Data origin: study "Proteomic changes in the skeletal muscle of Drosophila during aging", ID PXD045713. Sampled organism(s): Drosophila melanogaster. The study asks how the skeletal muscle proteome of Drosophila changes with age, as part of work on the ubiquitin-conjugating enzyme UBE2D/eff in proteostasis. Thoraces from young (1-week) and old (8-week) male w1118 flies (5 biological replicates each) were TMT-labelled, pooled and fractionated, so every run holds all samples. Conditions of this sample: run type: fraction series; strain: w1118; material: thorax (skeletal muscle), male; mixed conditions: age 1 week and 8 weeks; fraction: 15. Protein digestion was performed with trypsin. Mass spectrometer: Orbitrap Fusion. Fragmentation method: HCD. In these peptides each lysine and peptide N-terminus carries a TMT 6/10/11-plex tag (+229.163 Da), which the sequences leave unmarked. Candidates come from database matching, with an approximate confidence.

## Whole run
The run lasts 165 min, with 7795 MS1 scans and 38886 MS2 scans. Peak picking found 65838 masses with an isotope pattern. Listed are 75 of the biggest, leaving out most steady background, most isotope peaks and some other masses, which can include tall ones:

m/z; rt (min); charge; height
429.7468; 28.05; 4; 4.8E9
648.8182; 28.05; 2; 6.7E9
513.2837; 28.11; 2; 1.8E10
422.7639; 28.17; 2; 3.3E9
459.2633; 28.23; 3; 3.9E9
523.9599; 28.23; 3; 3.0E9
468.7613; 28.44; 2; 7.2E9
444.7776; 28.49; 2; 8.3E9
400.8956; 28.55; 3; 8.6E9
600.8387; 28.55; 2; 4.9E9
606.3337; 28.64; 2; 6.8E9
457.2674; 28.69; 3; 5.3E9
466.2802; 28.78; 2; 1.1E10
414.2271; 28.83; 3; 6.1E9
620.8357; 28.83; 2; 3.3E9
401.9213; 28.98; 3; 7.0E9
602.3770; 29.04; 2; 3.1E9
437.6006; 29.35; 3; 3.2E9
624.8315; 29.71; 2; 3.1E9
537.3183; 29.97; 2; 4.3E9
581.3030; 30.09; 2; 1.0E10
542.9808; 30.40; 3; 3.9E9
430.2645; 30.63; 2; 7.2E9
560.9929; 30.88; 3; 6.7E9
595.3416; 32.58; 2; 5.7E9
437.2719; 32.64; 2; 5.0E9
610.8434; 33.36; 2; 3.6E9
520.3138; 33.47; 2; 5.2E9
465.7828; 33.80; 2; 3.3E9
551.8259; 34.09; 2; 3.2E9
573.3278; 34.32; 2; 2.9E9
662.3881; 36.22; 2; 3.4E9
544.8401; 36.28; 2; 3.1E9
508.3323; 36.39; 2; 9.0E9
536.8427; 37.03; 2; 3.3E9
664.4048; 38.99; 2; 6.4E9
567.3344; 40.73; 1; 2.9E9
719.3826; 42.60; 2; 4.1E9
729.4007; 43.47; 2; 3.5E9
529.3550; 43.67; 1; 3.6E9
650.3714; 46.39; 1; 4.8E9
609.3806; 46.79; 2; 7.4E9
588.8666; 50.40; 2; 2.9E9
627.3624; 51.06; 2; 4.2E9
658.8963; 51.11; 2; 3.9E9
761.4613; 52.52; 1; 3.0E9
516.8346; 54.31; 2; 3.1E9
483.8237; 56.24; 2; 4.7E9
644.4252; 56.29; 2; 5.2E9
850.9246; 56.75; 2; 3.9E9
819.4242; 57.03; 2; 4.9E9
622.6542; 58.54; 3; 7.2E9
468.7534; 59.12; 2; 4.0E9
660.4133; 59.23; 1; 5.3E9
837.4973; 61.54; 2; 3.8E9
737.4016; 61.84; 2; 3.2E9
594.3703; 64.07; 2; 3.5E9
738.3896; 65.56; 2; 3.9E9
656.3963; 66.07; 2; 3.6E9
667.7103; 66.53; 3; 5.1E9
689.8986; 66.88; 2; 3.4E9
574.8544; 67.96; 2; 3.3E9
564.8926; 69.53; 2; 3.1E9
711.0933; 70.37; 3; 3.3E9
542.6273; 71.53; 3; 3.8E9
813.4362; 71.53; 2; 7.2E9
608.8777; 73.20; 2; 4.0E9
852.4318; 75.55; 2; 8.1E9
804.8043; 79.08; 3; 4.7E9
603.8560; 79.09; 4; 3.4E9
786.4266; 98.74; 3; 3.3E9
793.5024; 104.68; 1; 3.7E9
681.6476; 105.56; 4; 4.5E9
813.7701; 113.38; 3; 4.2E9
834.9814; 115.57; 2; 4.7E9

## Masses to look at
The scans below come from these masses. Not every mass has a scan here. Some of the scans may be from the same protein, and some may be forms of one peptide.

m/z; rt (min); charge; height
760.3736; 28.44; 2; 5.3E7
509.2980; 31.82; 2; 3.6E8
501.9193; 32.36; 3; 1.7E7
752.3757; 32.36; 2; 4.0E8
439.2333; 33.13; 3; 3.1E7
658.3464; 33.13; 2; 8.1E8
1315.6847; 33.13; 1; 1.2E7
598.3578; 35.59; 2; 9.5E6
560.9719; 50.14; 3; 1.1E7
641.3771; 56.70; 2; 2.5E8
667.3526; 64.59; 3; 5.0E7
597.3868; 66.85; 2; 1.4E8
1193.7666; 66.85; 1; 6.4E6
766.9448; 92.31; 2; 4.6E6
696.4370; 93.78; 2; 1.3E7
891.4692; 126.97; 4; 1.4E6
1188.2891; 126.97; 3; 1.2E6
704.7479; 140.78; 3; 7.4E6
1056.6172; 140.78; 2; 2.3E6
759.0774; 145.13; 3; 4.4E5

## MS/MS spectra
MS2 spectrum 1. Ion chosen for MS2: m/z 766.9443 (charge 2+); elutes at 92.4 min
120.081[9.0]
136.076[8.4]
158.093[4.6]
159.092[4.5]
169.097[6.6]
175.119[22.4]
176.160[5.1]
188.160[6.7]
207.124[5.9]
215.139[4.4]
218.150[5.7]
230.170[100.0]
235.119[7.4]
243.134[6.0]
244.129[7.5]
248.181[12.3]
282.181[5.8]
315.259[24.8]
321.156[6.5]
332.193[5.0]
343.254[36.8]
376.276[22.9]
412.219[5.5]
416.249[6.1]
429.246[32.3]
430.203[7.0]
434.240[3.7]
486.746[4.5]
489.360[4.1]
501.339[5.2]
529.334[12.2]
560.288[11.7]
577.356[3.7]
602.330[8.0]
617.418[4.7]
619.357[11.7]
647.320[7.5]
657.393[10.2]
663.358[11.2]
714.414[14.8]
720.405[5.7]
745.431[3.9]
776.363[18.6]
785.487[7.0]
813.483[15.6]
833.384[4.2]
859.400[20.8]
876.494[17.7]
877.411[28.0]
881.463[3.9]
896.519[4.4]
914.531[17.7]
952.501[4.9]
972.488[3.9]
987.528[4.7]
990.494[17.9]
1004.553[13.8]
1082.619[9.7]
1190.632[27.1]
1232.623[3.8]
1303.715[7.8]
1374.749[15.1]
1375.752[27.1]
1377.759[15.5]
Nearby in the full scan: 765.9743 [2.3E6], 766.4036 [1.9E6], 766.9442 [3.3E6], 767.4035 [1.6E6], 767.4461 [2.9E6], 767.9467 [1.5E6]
Rank 1: LWQGVTPALYR
Estimated probability: 0.99
What each peak is:
m/z 230.170: cleaved tag
m/z 343.254: b_1
m/z 1190.632: y_10
m/z 315.259: a_1
m/z 175.119: y_1
m/z 876.494: y_8
m/z 914.531: b_6
m/z 813.483: b_5
m/z 714.414: b_4
m/z 1004.553: y_9
m/z 529.334: b_2
m/z 619.357: y_5
m/z 657.393: b_3
m/z 1082.619: b_8
m/z 136.076: imm Y
m/z 602.330: y_5-NH3
m/z 785.487: a_5
m/z 321.156: y_2-NH3
m/z 282.181: int(PAL)
m/z 720.405: y_6
m/z 501.339: a_2
m/z 987.528: y_9-NH3
m/z 158.093: y_1-NH3
m/z 159.092: imm W
m/z 896.519: b_6-H2O
m/z 434.240: y_3-NH3

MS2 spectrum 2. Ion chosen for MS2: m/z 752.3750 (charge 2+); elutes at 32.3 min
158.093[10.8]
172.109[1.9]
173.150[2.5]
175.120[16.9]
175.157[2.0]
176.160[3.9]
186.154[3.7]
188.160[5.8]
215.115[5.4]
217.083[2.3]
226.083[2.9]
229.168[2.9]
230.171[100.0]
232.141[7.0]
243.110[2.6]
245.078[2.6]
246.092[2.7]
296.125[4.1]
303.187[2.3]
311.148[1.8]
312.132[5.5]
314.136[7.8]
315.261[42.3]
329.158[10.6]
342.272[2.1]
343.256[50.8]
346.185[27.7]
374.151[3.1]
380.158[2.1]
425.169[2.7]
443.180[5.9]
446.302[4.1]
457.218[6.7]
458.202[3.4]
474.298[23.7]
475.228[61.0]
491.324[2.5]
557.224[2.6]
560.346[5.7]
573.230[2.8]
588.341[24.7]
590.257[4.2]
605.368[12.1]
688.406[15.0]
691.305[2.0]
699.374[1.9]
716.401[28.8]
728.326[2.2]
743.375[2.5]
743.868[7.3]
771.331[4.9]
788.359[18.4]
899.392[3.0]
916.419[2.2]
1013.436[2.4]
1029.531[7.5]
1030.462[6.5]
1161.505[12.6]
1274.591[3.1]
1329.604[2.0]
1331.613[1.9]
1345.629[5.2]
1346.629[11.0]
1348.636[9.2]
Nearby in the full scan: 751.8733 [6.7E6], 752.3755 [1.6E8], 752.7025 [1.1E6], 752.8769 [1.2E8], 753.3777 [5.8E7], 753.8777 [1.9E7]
Rank 1: IMNQPTDENGR
Estimated probability: 0.99
What each peak is:
m/z 230.171: cleaved tag
m/z 475.228: y_4
m/z 343.256: b_1
m/z 315.261: a_1
m/z 716.401: b_4
m/z 346.185: y_3
m/z 588.341: b_3
m/z 474.298: b_2
m/z 788.359: y_7
m/z 175.120: y_1
m/z 688.406: a_4
m/z 1161.505: y_10
m/z 158.093: y_1-NH3
m/z 329.158: y_3-NH3
m/z 314.136: int(PTD)
m/z 1029.531: b_7
m/z 743.868: precursor-NH3++
m/z 232.141: y_2
m/z 457.218: y_4-H2O
m/z 1030.462: y_9
m/z 443.180: int(PTDE)
m/z 560.346: a_3
m/z 215.115: y_2-NH3
m/z 771.331: y_7-NH3
m/z 590.257: y_5
m/z 446.302: a_2
m/z 296.125: int(PTD-H2O)
m/z 458.202: y_4-NH3
m/z 374.151: int(MNQ)
m/z 899.392: y_8-NH3
m/z 573.230: y_5-NH3
m/z 246.092: int(MN)
m/z 557.224: int(PTDEN)
m/z 245.078: int(DE)
m/z 243.110: int(NQ)
m/z 743.375: precursor-H2O++
m/z 1013.436: y_9-NH3
m/z 217.083: int(TD)
m/z 916.419: y_8
m/z 691.305: y_6
m/z 699.374: b_4-NH3

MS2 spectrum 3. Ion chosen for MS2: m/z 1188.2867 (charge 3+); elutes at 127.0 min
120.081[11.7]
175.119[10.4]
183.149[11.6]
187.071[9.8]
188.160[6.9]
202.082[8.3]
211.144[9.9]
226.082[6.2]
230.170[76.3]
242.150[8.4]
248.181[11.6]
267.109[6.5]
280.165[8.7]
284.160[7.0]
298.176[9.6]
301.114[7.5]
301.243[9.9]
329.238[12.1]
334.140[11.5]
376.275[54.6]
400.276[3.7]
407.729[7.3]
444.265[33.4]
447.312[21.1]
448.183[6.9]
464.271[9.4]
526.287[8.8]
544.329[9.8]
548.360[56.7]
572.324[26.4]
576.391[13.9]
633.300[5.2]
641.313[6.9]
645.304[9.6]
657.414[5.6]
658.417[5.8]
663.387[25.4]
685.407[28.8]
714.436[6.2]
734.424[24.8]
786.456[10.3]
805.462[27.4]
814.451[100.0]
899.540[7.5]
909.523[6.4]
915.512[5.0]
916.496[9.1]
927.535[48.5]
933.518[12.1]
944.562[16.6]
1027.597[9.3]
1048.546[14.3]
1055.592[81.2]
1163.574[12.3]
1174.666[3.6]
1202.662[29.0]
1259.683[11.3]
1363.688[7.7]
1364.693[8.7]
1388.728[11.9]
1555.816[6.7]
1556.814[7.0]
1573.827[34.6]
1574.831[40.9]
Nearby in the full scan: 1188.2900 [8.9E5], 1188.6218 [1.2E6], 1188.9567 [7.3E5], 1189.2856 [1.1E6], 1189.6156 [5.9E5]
Rank 1: VDQLELQFGENSTISVPLSLDDQAADTAK
Estimated probability: 0.99
What each peak is:
m/z 814.451: b_5
m/z 1055.592: b_7
m/z 230.170: cleaved tag
m/z 548.360: y_3
m/z 376.275: y_1
m/z 927.535: b_6
m/z 1574.831: y_13 isotope
m/z 1573.827: y_13
m/z 444.265: b_2
m/z 1202.662: b_8
m/z 685.407: b_4
m/z 805.462: y_6
m/z 572.324: b_3
m/z 663.387: y_4
m/z 734.424: y_5
m/z 447.312: y_2
m/z 1048.546: y_8
m/z 1163.574: y_9
m/z 329.238: b_1
m/z 933.518: y_7
m/z 1388.728: b_10
m/z 120.081: imm F
m/z 183.149: int(PL-CO)
m/z 334.140: int(FGE)
m/z 1259.683: b_9
m/z 786.456: a_5
m/z 301.243: a_1
m/z 211.144: int(PL)
m/z 544.329: a_3
m/z 187.071: int(GE)
m/z 298.176: int(PLS)
m/z 1027.597: a_7
m/z 916.496: y_7-NH3
m/z 526.287: int(PLSLD)
m/z 1364.693: y_11 isotope
m/z 280.165: int(PLS-H2O)
m/z 242.150: int(QL)
m/z 202.082: int(NS)
m/z 1363.688: y_11
m/z 301.114: int(GEN)
m/z 899.540: a_6
m/z 284.160: int(SVP)
m/z 1556.814: y_13-H2O isotope
m/z 641.313: int(PLSLDD)
m/z 448.183: int(FGEN)
m/z 1555.816: y_13-H2O
m/z 909.523: b_6-H2O
m/z 657.414: a_4
m/z 915.512: y_7-H2O
m/z 1174.666: a_8

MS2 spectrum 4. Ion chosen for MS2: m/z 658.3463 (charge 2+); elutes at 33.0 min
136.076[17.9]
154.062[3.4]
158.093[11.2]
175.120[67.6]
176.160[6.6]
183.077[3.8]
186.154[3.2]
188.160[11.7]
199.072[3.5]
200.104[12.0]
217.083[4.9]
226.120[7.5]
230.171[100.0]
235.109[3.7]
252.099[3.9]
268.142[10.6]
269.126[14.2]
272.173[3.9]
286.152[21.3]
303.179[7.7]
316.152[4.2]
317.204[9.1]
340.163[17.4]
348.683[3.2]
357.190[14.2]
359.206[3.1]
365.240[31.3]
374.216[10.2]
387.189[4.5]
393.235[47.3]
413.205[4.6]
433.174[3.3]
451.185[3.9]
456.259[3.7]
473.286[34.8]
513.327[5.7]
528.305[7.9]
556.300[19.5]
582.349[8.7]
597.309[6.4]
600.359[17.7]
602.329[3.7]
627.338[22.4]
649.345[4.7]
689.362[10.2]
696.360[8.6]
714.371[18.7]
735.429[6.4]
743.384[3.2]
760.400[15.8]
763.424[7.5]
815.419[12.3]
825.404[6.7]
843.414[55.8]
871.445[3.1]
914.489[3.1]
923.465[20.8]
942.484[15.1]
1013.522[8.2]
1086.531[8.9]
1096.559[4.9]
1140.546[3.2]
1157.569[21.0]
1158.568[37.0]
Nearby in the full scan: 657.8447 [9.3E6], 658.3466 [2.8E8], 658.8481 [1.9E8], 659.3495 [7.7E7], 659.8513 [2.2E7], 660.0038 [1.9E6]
Rank 1: YYASEVAQR
Estimated probability: 0.99
What each peak is:
m/z 230.171: cleaved tag
m/z 175.120: y_1
m/z 843.414: b_5
m/z 393.235: b_1
m/z 473.286: y_4
m/z 365.240: a_1
m/z 627.338: b_3
m/z 286.152: y_2-NH3
m/z 923.465: y_8
m/z 556.300: b_2
m/z 714.371: b_4
m/z 136.076: imm Y
m/z 760.400: y_7
m/z 942.484: b_6
m/z 357.190: y_3-NH3
m/z 815.419: a_5
m/z 200.104: int(AQ)
m/z 158.093: y_1-NH3
m/z 374.216: y_3
m/z 689.362: y_6
m/z 696.360: b_4-H2O
m/z 1013.522: b_7
m/z 528.305: a_2
m/z 303.179: y_2
m/z 825.404: b_5-H2O
m/z 217.083: int(SE)
m/z 649.345: precursor-H2O++
m/z 387.189: int(ASEV)
m/z 316.152: int(SEV)
m/z 451.185: int(YASE)
m/z 456.259: y_4-NH3
m/z 235.109: int(YA)
m/z 602.329: y_5
m/z 199.072: int(SE-H2O)
m/z 914.489: a_6

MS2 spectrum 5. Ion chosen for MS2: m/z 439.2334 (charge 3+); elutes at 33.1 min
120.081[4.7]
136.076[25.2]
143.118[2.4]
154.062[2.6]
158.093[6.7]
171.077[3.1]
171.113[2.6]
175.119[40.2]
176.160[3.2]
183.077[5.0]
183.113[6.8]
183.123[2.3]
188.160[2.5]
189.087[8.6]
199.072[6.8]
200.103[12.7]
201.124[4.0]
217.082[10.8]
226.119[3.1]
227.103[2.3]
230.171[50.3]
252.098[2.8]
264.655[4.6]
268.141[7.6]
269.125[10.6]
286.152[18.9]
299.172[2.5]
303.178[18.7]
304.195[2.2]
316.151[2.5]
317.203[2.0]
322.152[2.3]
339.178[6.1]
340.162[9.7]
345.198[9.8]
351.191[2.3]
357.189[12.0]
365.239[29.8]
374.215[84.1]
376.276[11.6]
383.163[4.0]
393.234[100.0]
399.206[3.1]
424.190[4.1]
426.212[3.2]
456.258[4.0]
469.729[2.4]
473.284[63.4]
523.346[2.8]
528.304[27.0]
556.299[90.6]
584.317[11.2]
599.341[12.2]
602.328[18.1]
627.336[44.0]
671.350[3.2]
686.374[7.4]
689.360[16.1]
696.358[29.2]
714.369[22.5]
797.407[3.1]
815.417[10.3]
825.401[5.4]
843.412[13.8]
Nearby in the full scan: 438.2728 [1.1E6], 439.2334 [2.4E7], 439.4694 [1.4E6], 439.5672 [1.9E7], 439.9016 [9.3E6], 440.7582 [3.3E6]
The same neutral mass as scan 4, at another charge and at about the same time. Shared peaks include scan 4's b_4, b_5, y_1, y_2, y_3, y_4, y_5 and y_6.
Rank 1: YYASEVAQR
Estimated probability: 0.99
What each peak is:
m/z 393.234: b_1
m/z 556.299: b_2
m/z 374.215: y_3
m/z 473.284: y_4
m/z 230.171: cleaved tag
m/z 627.336: b_3
m/z 175.119: y_1
m/z 365.239: a_1
m/z 696.358: b_4-H2O
m/z 528.304: a_2
m/z 136.076: imm Y
m/z 714.369: b_4
m/z 286.152: y_2-NH3
m/z 303.178: y_2
m/z 602.328: y_5
m/z 689.360: y_6
m/z 843.412: b_5
m/z 200.103: int(AQ)
m/z 599.341: a_3
m/z 357.189: y_3-NH3
m/z 584.317: y_5-H2O
m/z 217.082: int(SE)
m/z 815.417: a_5
m/z 189.087: int(SE-CO)
m/z 686.374: a_4
m/z 199.072: int(SE-H2O)
m/z 158.093: y_1-NH3
m/z 825.401: b_5-H2O
m/z 456.258: y_4-NH3
m/z 671.350: y_6-H2O
m/z 171.113: int(VA)
m/z 299.172: int(VAQ)
m/z 316.151: int(SEV)
m/z 143.118: int(VA-CO)

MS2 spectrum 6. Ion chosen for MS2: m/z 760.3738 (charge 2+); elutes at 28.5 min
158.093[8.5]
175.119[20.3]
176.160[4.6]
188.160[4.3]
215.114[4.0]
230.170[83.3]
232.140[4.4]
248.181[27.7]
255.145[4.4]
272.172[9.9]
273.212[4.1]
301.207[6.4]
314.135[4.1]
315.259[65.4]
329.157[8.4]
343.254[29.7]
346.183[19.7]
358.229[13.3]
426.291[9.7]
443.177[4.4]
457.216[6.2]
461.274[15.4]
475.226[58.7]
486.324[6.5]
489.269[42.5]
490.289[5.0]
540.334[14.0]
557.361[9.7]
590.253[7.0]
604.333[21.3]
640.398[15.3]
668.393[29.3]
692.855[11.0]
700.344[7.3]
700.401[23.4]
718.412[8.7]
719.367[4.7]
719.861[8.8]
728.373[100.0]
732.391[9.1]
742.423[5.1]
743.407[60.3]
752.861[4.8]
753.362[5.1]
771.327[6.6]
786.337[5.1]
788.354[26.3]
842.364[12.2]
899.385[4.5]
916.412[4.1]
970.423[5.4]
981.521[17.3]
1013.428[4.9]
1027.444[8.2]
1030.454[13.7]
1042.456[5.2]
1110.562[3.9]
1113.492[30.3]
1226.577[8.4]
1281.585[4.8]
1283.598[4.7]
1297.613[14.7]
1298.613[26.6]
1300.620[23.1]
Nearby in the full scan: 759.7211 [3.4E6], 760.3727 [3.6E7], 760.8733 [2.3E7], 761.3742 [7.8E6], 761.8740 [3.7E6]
Against scan 2, this peptide measures about 16.00 Da heavier. The peaks in common include that scan's y_1, y_2, y_3, y_4, y_5, y_7, y_8 and y_9. Moved by the same mass: scan 2's b_2 to 490.289, b_3 to 604.333, b_4 to 732.391.
Rank 1: IM(+15.99)NQPTDENGR
Estimated probability: 0.99
What each peak is:
m/z 728.373: precursor-CH4SO++
m/z 230.170: cleaved tag
m/z 315.259: a_1
m/z 475.226: y_4
m/z 1113.492: y_10-CH4SO
m/z 343.254: b_1
m/z 668.393: b_4-CH4SO
m/z 788.354: y_7
m/z 604.333: b_3
m/z 175.119: y_1
m/z 346.183: y_3
m/z 981.521: b_7-CH4SO
m/z 540.334: b_3-CH4SO
m/z 1030.454: y_9
m/z 426.291: b_2-CH4SO
m/z 732.391: b_4
m/z 158.093: y_1-NH3
m/z 329.157: y_3-NH3
m/z 590.253: y_5
m/z 771.327: y_7-NH3
m/z 457.216: y_4-H2O
m/z 490.289: b_2
m/z 1013.428: y_9-NH3
m/z 899.385: y_8-NH3
m/z 443.177: int(PTDE)
m/z 232.140: y_2
m/z 314.135: int(PTD)
m/z 916.412: y_8
m/z 215.114: y_2-NH3
m/z 1110.562: b_8-CH4SO

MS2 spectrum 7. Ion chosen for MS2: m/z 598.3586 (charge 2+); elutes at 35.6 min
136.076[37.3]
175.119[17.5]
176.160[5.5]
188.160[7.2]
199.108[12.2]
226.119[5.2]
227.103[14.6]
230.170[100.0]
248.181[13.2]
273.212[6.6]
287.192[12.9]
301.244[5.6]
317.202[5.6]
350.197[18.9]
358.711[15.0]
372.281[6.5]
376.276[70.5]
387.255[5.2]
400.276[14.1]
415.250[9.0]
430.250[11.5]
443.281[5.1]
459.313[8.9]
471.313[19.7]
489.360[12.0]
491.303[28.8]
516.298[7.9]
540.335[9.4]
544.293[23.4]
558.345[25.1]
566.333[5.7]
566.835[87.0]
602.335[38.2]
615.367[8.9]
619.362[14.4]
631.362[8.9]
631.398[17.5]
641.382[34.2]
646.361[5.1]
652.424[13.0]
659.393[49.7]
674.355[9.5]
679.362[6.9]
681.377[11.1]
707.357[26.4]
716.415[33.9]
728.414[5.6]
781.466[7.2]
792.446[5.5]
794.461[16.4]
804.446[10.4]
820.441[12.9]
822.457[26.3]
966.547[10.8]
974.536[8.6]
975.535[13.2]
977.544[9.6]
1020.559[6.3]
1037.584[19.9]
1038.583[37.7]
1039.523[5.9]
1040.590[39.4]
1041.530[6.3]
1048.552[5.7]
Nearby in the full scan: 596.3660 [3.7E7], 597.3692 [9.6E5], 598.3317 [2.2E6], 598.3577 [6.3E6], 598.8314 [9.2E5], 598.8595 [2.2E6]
Rank 1: GGAEYLK
Estimated probability: 0.55
What each peak is:
m/z 230.170: cleaved tag
m/z 376.276: y_1
m/z 136.076: imm Y
m/z 707.357: b_5
m/z 544.293: b_4
m/z 652.424: y_3
m/z 820.441: b_6
m/z 287.192: b_1
m/z 489.360: y_2
m/z 415.250: b_3
m/z 516.298: a_4
m/z 781.466: y_4
m/z 679.362: a_5
m/z 792.446: a_6
m/z 387.255: a_3

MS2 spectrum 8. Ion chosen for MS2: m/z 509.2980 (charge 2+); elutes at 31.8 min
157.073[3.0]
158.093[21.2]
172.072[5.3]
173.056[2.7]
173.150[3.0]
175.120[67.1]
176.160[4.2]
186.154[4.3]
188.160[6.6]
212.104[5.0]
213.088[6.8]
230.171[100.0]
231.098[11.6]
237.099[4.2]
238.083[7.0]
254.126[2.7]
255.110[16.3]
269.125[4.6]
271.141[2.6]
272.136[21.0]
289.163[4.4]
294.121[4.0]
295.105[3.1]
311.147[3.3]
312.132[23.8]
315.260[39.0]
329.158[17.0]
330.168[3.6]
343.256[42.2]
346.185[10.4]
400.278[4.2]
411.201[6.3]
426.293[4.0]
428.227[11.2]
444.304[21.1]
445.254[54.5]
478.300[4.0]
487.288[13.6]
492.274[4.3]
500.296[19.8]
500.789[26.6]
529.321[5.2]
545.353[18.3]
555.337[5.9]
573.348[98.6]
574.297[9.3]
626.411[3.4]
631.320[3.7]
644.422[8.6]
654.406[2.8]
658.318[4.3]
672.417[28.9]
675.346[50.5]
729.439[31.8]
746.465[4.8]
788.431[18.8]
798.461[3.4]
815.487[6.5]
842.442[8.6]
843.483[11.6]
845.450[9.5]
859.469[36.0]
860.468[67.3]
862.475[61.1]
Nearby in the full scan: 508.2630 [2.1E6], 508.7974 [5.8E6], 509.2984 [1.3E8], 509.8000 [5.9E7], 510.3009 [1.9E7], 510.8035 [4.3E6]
Rank 1: ITEVGNR
Estimated probability: 0.99
What each peak is:
m/z 230.171: cleaved tag
m/z 573.348: b_3
m/z 175.120: y_1
m/z 445.254: y_4
m/z 675.346: y_6
m/z 343.256: b_1
m/z 315.260: a_1
m/z 729.439: b_5
m/z 672.417: b_4
m/z 500.789: precursor-NH3++
m/z 158.093: y_1-NH3
m/z 444.304: b_2
m/z 272.136: y_2-NH3
m/z 500.296: precursor-H2O++
m/z 545.353: a_3
m/z 329.158: y_3-NH3
m/z 843.483: b_6
m/z 231.098: int(TE)
m/z 428.227: y_4-NH3
m/z 346.185: y_3
m/z 574.297: y_5
m/z 644.422: a_4
m/z 213.088: int(TE-H2O)
m/z 815.487: a_6
m/z 555.337: b_3-H2O
m/z 172.072: int(GN)
m/z 289.163: y_2
m/z 658.318: y_6-NH3
m/z 426.293: b_2-H2O
m/z 330.168: int(TEV)
m/z 654.406: b_4-H2O
m/z 271.141: int(VGN)

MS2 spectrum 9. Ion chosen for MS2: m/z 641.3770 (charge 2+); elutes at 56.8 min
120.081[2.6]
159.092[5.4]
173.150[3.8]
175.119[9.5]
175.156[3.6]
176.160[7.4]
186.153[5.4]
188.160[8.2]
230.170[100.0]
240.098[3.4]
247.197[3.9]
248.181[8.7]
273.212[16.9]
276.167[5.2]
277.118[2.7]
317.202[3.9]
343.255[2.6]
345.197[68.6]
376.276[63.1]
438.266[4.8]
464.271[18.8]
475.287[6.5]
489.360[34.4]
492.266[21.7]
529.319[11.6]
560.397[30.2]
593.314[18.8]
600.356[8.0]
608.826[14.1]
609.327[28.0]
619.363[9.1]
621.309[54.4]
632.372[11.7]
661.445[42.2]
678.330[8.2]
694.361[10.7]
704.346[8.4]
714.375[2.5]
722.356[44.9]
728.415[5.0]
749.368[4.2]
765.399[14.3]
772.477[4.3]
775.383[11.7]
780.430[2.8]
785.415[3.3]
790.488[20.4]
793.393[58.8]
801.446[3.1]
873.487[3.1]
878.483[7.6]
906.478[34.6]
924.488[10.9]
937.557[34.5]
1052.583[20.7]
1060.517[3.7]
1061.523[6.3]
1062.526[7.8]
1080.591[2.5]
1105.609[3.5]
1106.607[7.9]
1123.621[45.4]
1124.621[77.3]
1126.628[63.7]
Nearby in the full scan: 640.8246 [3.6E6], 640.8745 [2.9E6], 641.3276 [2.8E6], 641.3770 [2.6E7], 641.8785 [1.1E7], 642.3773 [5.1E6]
Rank 1: DFETALK
Estimated probability: 0.99
What each peak is:
m/z 230.170: cleaved tag
m/z 345.197: b_1
m/z 376.276: y_1
m/z 793.393: b_5
m/z 621.309: b_3
m/z 722.356: b_4
m/z 661.445: y_4
m/z 906.478: b_6
m/z 937.557: y_6
m/z 489.360: y_2
m/z 560.397: y_3
m/z 492.266: b_2
m/z 790.488: y_5
m/z 593.314: a_3
m/z 464.271: a_2
m/z 765.399: a_5
m/z 632.372: precursor-H2O++
m/z 775.383: b_5-H2O
m/z 694.361: a_4
m/z 704.346: b_4-H2O
m/z 878.483: a_6
m/z 772.477: y_5-H2O
m/z 317.202: a_1
m/z 277.118: int(FE)
m/z 120.081: imm F

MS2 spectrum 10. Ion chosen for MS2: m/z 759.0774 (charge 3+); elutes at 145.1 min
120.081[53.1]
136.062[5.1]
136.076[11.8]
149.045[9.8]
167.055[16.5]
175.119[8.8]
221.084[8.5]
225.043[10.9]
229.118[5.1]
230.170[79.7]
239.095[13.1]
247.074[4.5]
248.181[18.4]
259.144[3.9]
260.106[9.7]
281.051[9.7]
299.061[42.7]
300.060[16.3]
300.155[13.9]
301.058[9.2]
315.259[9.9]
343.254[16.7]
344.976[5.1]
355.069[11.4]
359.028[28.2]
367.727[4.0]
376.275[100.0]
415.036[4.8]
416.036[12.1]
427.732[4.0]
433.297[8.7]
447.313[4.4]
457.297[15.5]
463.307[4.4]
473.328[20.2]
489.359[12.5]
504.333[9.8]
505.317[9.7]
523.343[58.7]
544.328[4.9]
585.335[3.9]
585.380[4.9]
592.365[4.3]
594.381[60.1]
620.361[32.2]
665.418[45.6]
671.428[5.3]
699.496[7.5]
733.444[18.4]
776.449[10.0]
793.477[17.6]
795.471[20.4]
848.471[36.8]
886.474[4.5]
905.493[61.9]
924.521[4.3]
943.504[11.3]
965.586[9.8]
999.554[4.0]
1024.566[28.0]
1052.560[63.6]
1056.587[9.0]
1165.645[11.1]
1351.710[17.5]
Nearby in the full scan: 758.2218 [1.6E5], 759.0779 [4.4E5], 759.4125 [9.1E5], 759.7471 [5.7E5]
Rank 1: LNYLDGFLADMQAAFK
Estimated probability: 0.99
What each peak is:
m/z 376.275: y_1
m/z 230.170: cleaved tag
m/z 1052.560: b_7
m/z 905.493: b_6
m/z 594.381: y_3
m/z 523.343: y_2
m/z 120.081: imm F
m/z 665.418: y_4
m/z 848.471: b_5
m/z 620.361: b_3
m/z 1024.566: a_7
m/z 733.444: b_4
m/z 793.477: y_5
m/z 1351.710: b_10
m/z 343.254: b_1
m/z 457.297: b_2
m/z 300.155: int(LAD)
m/z 136.076: imm Y
m/z 1165.645: b_8
m/z 776.449: y_5-NH3
m/z 315.259: a_1
m/z 260.106: int(MQ)
m/z 229.118: int(LD)
m/z 247.074: int(DM)
m/z 592.365: a_3
m/z 924.521: y_6

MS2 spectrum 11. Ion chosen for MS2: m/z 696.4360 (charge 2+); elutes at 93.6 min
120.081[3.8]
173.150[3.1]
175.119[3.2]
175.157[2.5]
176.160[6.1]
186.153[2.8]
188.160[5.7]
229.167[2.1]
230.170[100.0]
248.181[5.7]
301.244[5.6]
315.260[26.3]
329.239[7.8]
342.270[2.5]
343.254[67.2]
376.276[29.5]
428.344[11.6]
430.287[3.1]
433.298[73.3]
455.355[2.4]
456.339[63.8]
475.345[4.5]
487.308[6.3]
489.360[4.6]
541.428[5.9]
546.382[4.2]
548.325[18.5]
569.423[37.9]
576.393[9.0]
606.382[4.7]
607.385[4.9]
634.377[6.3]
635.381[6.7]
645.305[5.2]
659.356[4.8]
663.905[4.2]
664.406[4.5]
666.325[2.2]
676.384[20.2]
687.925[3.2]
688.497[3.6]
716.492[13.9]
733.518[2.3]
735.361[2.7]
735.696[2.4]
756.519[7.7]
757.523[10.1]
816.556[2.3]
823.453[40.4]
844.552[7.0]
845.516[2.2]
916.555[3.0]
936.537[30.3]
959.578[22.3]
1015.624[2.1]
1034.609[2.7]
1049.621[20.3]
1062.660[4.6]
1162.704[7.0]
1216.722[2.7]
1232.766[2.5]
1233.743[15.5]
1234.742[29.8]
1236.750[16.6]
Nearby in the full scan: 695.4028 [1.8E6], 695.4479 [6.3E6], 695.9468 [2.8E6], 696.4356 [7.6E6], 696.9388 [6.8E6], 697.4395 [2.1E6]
Rank 1: LIIFGNEK
Estimated probability: 0.80
What each peak is:
m/z 230.170: cleaved tag
m/z 343.254: b_1
m/z 456.339: b_2
m/z 823.453: y_5
m/z 569.423: b_3
m/z 936.537: y_6
m/z 376.276: y_1
m/z 315.260: a_1
m/z 1049.621: y_7
m/z 676.384: y_4
m/z 716.492: b_4
m/z 428.344: a_2
m/z 487.308: y_2-H2O
m/z 541.428: a_3
m/z 659.356: y_4-NH3
m/z 120.081: imm F
m/z 688.497: a_4
m/z 687.925: precursor-NH3++

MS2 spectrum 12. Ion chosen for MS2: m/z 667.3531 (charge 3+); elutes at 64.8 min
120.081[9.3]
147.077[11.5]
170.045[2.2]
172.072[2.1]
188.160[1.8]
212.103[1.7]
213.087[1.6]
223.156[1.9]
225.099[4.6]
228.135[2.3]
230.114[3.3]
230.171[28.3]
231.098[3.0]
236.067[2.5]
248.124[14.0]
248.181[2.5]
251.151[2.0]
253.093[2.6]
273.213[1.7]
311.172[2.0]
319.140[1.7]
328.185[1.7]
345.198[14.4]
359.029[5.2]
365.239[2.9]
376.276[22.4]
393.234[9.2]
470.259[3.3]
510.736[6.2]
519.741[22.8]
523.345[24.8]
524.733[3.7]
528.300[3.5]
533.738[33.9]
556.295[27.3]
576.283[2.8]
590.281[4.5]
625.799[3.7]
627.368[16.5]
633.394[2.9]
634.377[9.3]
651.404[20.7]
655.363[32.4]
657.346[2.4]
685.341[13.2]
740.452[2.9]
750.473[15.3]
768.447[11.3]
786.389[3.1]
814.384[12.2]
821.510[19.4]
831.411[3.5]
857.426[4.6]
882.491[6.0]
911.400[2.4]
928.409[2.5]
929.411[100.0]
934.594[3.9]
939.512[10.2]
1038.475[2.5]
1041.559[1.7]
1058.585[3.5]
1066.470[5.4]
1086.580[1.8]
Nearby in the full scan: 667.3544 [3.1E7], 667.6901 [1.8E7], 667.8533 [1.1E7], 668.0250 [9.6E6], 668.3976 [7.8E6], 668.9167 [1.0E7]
Rank 1: YYEEDHLAVQFK
Estimated probability: 0.99
What each peak is:
m/z 929.411: b_5
m/z 533.738: b_6++
m/z 230.171: cleaved tag
m/z 556.295: b_2
m/z 523.345: y_2
m/z 376.276: y_1
m/z 651.404: y_3
m/z 821.510: y_5
m/z 750.473: y_4
m/z 685.341: b_3
m/z 814.384: b_4
m/z 120.081: imm F
m/z 634.377: y_3-NH3
m/z 393.234: b_1
m/z 1066.470: b_6
m/z 225.099: int(DH-CO)
m/z 590.281: b_7++
m/z 934.594: y_6
m/z 625.799: b_8++
m/z 524.733: b_6-H2O++
m/z 528.300: a_2
m/z 786.389: a_4
m/z 365.239: a_1
m/z 633.394: y_3-H2O
m/z 253.093: int(DH)
m/z 1038.475: a_6
m/z 911.400: b_5-H2O
m/z 657.346: a_3
m/z 228.135: int(VQ)
m/z 251.151: int(HL)
m/z 223.156: int(HL-CO)

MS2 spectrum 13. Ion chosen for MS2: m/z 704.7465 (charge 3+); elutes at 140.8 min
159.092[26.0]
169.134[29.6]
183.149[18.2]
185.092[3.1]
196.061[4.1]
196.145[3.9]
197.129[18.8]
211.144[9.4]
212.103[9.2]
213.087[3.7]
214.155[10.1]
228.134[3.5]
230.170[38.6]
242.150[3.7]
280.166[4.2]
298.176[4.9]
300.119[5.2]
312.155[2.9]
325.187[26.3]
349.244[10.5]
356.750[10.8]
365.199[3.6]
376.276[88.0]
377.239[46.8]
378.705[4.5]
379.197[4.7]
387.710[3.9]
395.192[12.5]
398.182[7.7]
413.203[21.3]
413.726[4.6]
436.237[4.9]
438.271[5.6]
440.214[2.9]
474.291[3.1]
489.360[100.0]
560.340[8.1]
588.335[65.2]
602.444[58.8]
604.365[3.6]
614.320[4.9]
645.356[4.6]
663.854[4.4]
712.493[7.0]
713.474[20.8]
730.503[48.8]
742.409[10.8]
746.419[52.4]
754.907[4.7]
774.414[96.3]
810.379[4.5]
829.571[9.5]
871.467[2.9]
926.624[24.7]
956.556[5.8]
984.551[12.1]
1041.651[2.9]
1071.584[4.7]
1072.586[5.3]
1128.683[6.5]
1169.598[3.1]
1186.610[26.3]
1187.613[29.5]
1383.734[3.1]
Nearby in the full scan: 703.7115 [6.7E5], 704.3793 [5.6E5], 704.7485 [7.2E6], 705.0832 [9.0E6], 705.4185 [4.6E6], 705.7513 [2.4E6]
Rank 1: FPNWPISDPVQLLK
Estimated probability: 0.99
What each peak is:
m/z 489.360: y_2
m/z 774.414: b_4
m/z 376.276: y_1
m/z 588.335: b_3
m/z 602.444: y_3
m/z 746.419: a_4
m/z 730.503: y_4
m/z 377.239: b_1
m/z 230.170: cleaved tag
m/z 169.134: int(PV-CO)
m/z 1187.613: b_8 isotope
m/z 1186.610: b_8
m/z 325.187: int(PVQ)
m/z 159.092: imm W
m/z 926.624: y_6
m/z 413.203: int(PISD)
m/z 713.474: y_4-NH3
m/z 197.129: int(PV)
m/z 183.149: int(PI-CO)
m/z 984.551: b_6
m/z 349.244: a_1
m/z 214.155: int(QL-CO)
m/z 829.571: y_5
m/z 211.144: int(PI)
m/z 212.103: int(PN)
m/z 560.340: a_3
m/z 398.182: int(PNW)
m/z 712.493: y_4-H2O
m/z 1128.683: y_8
m/z 956.556: a_6
m/z 438.271: int(PVQL)
m/z 1072.586: b_7 isotope
m/z 300.119: int(SDP)
m/z 298.176: int(PIS)
m/z 1071.584: b_7
m/z 280.166: int(PIS-H2O)
m/z 213.087: int(DP)
m/z 242.150: int(QL)
m/z 228.134: int(VQ)
m/z 185.092: int(DP-CO)
m/z 474.291: b_2
m/z 871.467: b_5
m/z 440.214: int(DPVQ)
m/z 312.155: int(DPV)
m/z 1041.651: y_7

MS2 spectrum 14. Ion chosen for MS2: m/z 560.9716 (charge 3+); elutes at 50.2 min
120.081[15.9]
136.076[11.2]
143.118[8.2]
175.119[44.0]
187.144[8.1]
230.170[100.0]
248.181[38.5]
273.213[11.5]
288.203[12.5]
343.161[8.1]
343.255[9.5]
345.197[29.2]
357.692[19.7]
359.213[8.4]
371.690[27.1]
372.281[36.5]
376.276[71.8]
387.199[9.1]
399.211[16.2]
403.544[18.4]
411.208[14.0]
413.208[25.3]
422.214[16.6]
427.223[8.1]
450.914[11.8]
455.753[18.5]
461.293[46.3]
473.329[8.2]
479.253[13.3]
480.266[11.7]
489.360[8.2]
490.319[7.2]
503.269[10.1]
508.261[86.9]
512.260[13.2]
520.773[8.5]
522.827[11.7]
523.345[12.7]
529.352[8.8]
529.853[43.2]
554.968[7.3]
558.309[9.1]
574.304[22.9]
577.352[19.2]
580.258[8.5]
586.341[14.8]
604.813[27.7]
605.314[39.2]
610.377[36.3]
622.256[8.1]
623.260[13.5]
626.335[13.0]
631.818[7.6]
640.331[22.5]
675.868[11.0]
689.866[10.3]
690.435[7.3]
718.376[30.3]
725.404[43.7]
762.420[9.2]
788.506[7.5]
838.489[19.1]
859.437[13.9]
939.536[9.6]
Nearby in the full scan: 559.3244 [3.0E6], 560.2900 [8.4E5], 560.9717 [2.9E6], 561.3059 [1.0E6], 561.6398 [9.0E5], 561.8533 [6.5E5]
Rank 1: DYPHTIDSFK
Estimated probability: 0.99
What each peak is:
m/z 230.170: cleaved tag
m/z 508.261: b_2
m/z 376.276: y_1
m/z 725.404: y_4
m/z 605.314: b_3
m/z 610.377: y_3
m/z 345.197: b_1
m/z 371.690: b_4++
m/z 413.208: b_5-H2O++
m/z 838.489: y_5
m/z 422.214: b_5++
m/z 120.081: imm F
m/z 523.345: y_2
m/z 480.266: a_2
m/z 136.076: imm Y
m/z 939.536: y_6
m/z 554.968: precursor-H2O+++

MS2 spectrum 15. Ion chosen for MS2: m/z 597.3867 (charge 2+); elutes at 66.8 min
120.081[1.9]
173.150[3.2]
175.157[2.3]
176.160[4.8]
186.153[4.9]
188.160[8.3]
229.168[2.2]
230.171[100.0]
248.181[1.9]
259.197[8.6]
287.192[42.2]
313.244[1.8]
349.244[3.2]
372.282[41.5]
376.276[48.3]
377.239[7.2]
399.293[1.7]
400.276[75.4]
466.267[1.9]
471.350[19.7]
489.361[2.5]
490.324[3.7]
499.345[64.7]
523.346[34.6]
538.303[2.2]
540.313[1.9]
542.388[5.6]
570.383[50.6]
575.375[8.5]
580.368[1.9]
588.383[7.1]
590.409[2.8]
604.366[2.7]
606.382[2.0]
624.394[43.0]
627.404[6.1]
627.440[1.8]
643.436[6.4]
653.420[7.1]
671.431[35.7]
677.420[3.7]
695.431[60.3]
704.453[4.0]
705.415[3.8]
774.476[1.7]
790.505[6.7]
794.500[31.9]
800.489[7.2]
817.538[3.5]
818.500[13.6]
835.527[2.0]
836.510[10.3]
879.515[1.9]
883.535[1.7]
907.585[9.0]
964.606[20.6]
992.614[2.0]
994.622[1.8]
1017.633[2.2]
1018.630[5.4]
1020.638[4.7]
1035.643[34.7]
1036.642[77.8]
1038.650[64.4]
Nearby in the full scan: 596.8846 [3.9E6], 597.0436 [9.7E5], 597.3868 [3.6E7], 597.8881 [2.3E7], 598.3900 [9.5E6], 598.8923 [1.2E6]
Rank 1: GLVATFK
Estimated probability: 0.99
What each peak is:
m/z 230.171: cleaved tag
m/z 400.276: b_2
m/z 499.345: b_3
m/z 695.431: y_4
m/z 570.383: b_4
m/z 376.276: y_1
m/z 624.394: y_3
m/z 287.192: b_1
m/z 372.282: a_2
m/z 671.431: b_5
m/z 523.346: y_2
m/z 794.500: y_5
m/z 471.350: a_3
m/z 818.500: b_6
m/z 907.585: y_6
m/z 259.197: a_1
m/z 800.489: b_6-H2O
m/z 653.420: b_5-H2O
m/z 588.383: precursor-H2O++
m/z 790.505: a_6
m/z 643.436: a_5
m/z 542.388: a_4
m/z 677.420: y_4-H2O
m/z 606.382: y_3-H2O
m/z 120.081: imm F

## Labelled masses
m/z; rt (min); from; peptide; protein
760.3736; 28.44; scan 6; IM(+15.99)NQPTDENGR; Ucp4A
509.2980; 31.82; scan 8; ITEVGNR; Ak3
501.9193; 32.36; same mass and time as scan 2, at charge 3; IMNQPTDENGR; Ucp4A
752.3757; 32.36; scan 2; IMNQPTDENGR; Ucp4A
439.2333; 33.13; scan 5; YYASEVAQR; Short/branched chain specific acyl-CoA dehydrogenase, mitochondrial (Q95U46)
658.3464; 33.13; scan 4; YYASEVAQR; Short/branched chain specific acyl-CoA dehydrogenase, mitochondrial (Q95U46)
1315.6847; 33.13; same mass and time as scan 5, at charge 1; YYASEVAQR; Short/branched chain specific acyl-CoA dehydrogenase, mitochondrial (Q95U46)
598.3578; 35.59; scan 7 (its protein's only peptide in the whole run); GGAEYLK (uncertain); MIP03684p (Q8IMN9), if the peptide is right (rests on one peptide)
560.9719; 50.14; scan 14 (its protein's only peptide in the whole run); DYPHTIDSFK; Smyd4-3 (rests on one peptide)
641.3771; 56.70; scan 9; DFETALK; Stip1
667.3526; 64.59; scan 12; YYEEDHLAVQFK; SrpRalpha
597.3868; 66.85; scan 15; GLVATFK; Ak3
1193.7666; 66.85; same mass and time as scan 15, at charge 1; GLVATFK; Ak3
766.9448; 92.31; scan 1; LWQGVTPALYR; Ucp4A
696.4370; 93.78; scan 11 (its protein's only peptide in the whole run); LIIFGNEK (uncertain); ABC transporter domain-containing protein (Q86B52), if the peptide is right (rests on one peptide)
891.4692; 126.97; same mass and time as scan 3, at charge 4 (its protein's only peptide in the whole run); VDQLELQFGENSTISVPLSLDDQAADTAK; mal (rests on one peptide)
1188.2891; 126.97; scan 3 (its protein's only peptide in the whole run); VDQLELQFGENSTISVPLSLDDQAADTAK; mal (rests on one peptide)
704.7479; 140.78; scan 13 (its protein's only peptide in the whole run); FPNWPISDPVQLLK; Rme-8 (rests on one peptide)
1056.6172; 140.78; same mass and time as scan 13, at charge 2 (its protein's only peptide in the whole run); FPNWPISDPVQLLK; Rme-8 (rests on one peptide)
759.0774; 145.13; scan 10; LNYLDGFLADMQAAFK; SrpRalpha

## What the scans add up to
- Scans 1, 2 and 6: 2 peptides of RH64870p (Ucp4A, Q9VX14). These scans cover residues 105-115 and 273-283 of its 340 residues.
- Scans 8 and 15: 2 peptides of GTP:AMP phosphotransferase, mitochondrial (Ak3, Q9VGU6). These scans cover residues 77-83 and 189-195 of its 216 residues.
- Scans 10 and 12: 2 peptides of Signal recognition particle receptor subunit alpha homolog (SrpRalpha, Q9U5L1). These scans cover residues 47-58 and 77-92 of its 614 residues.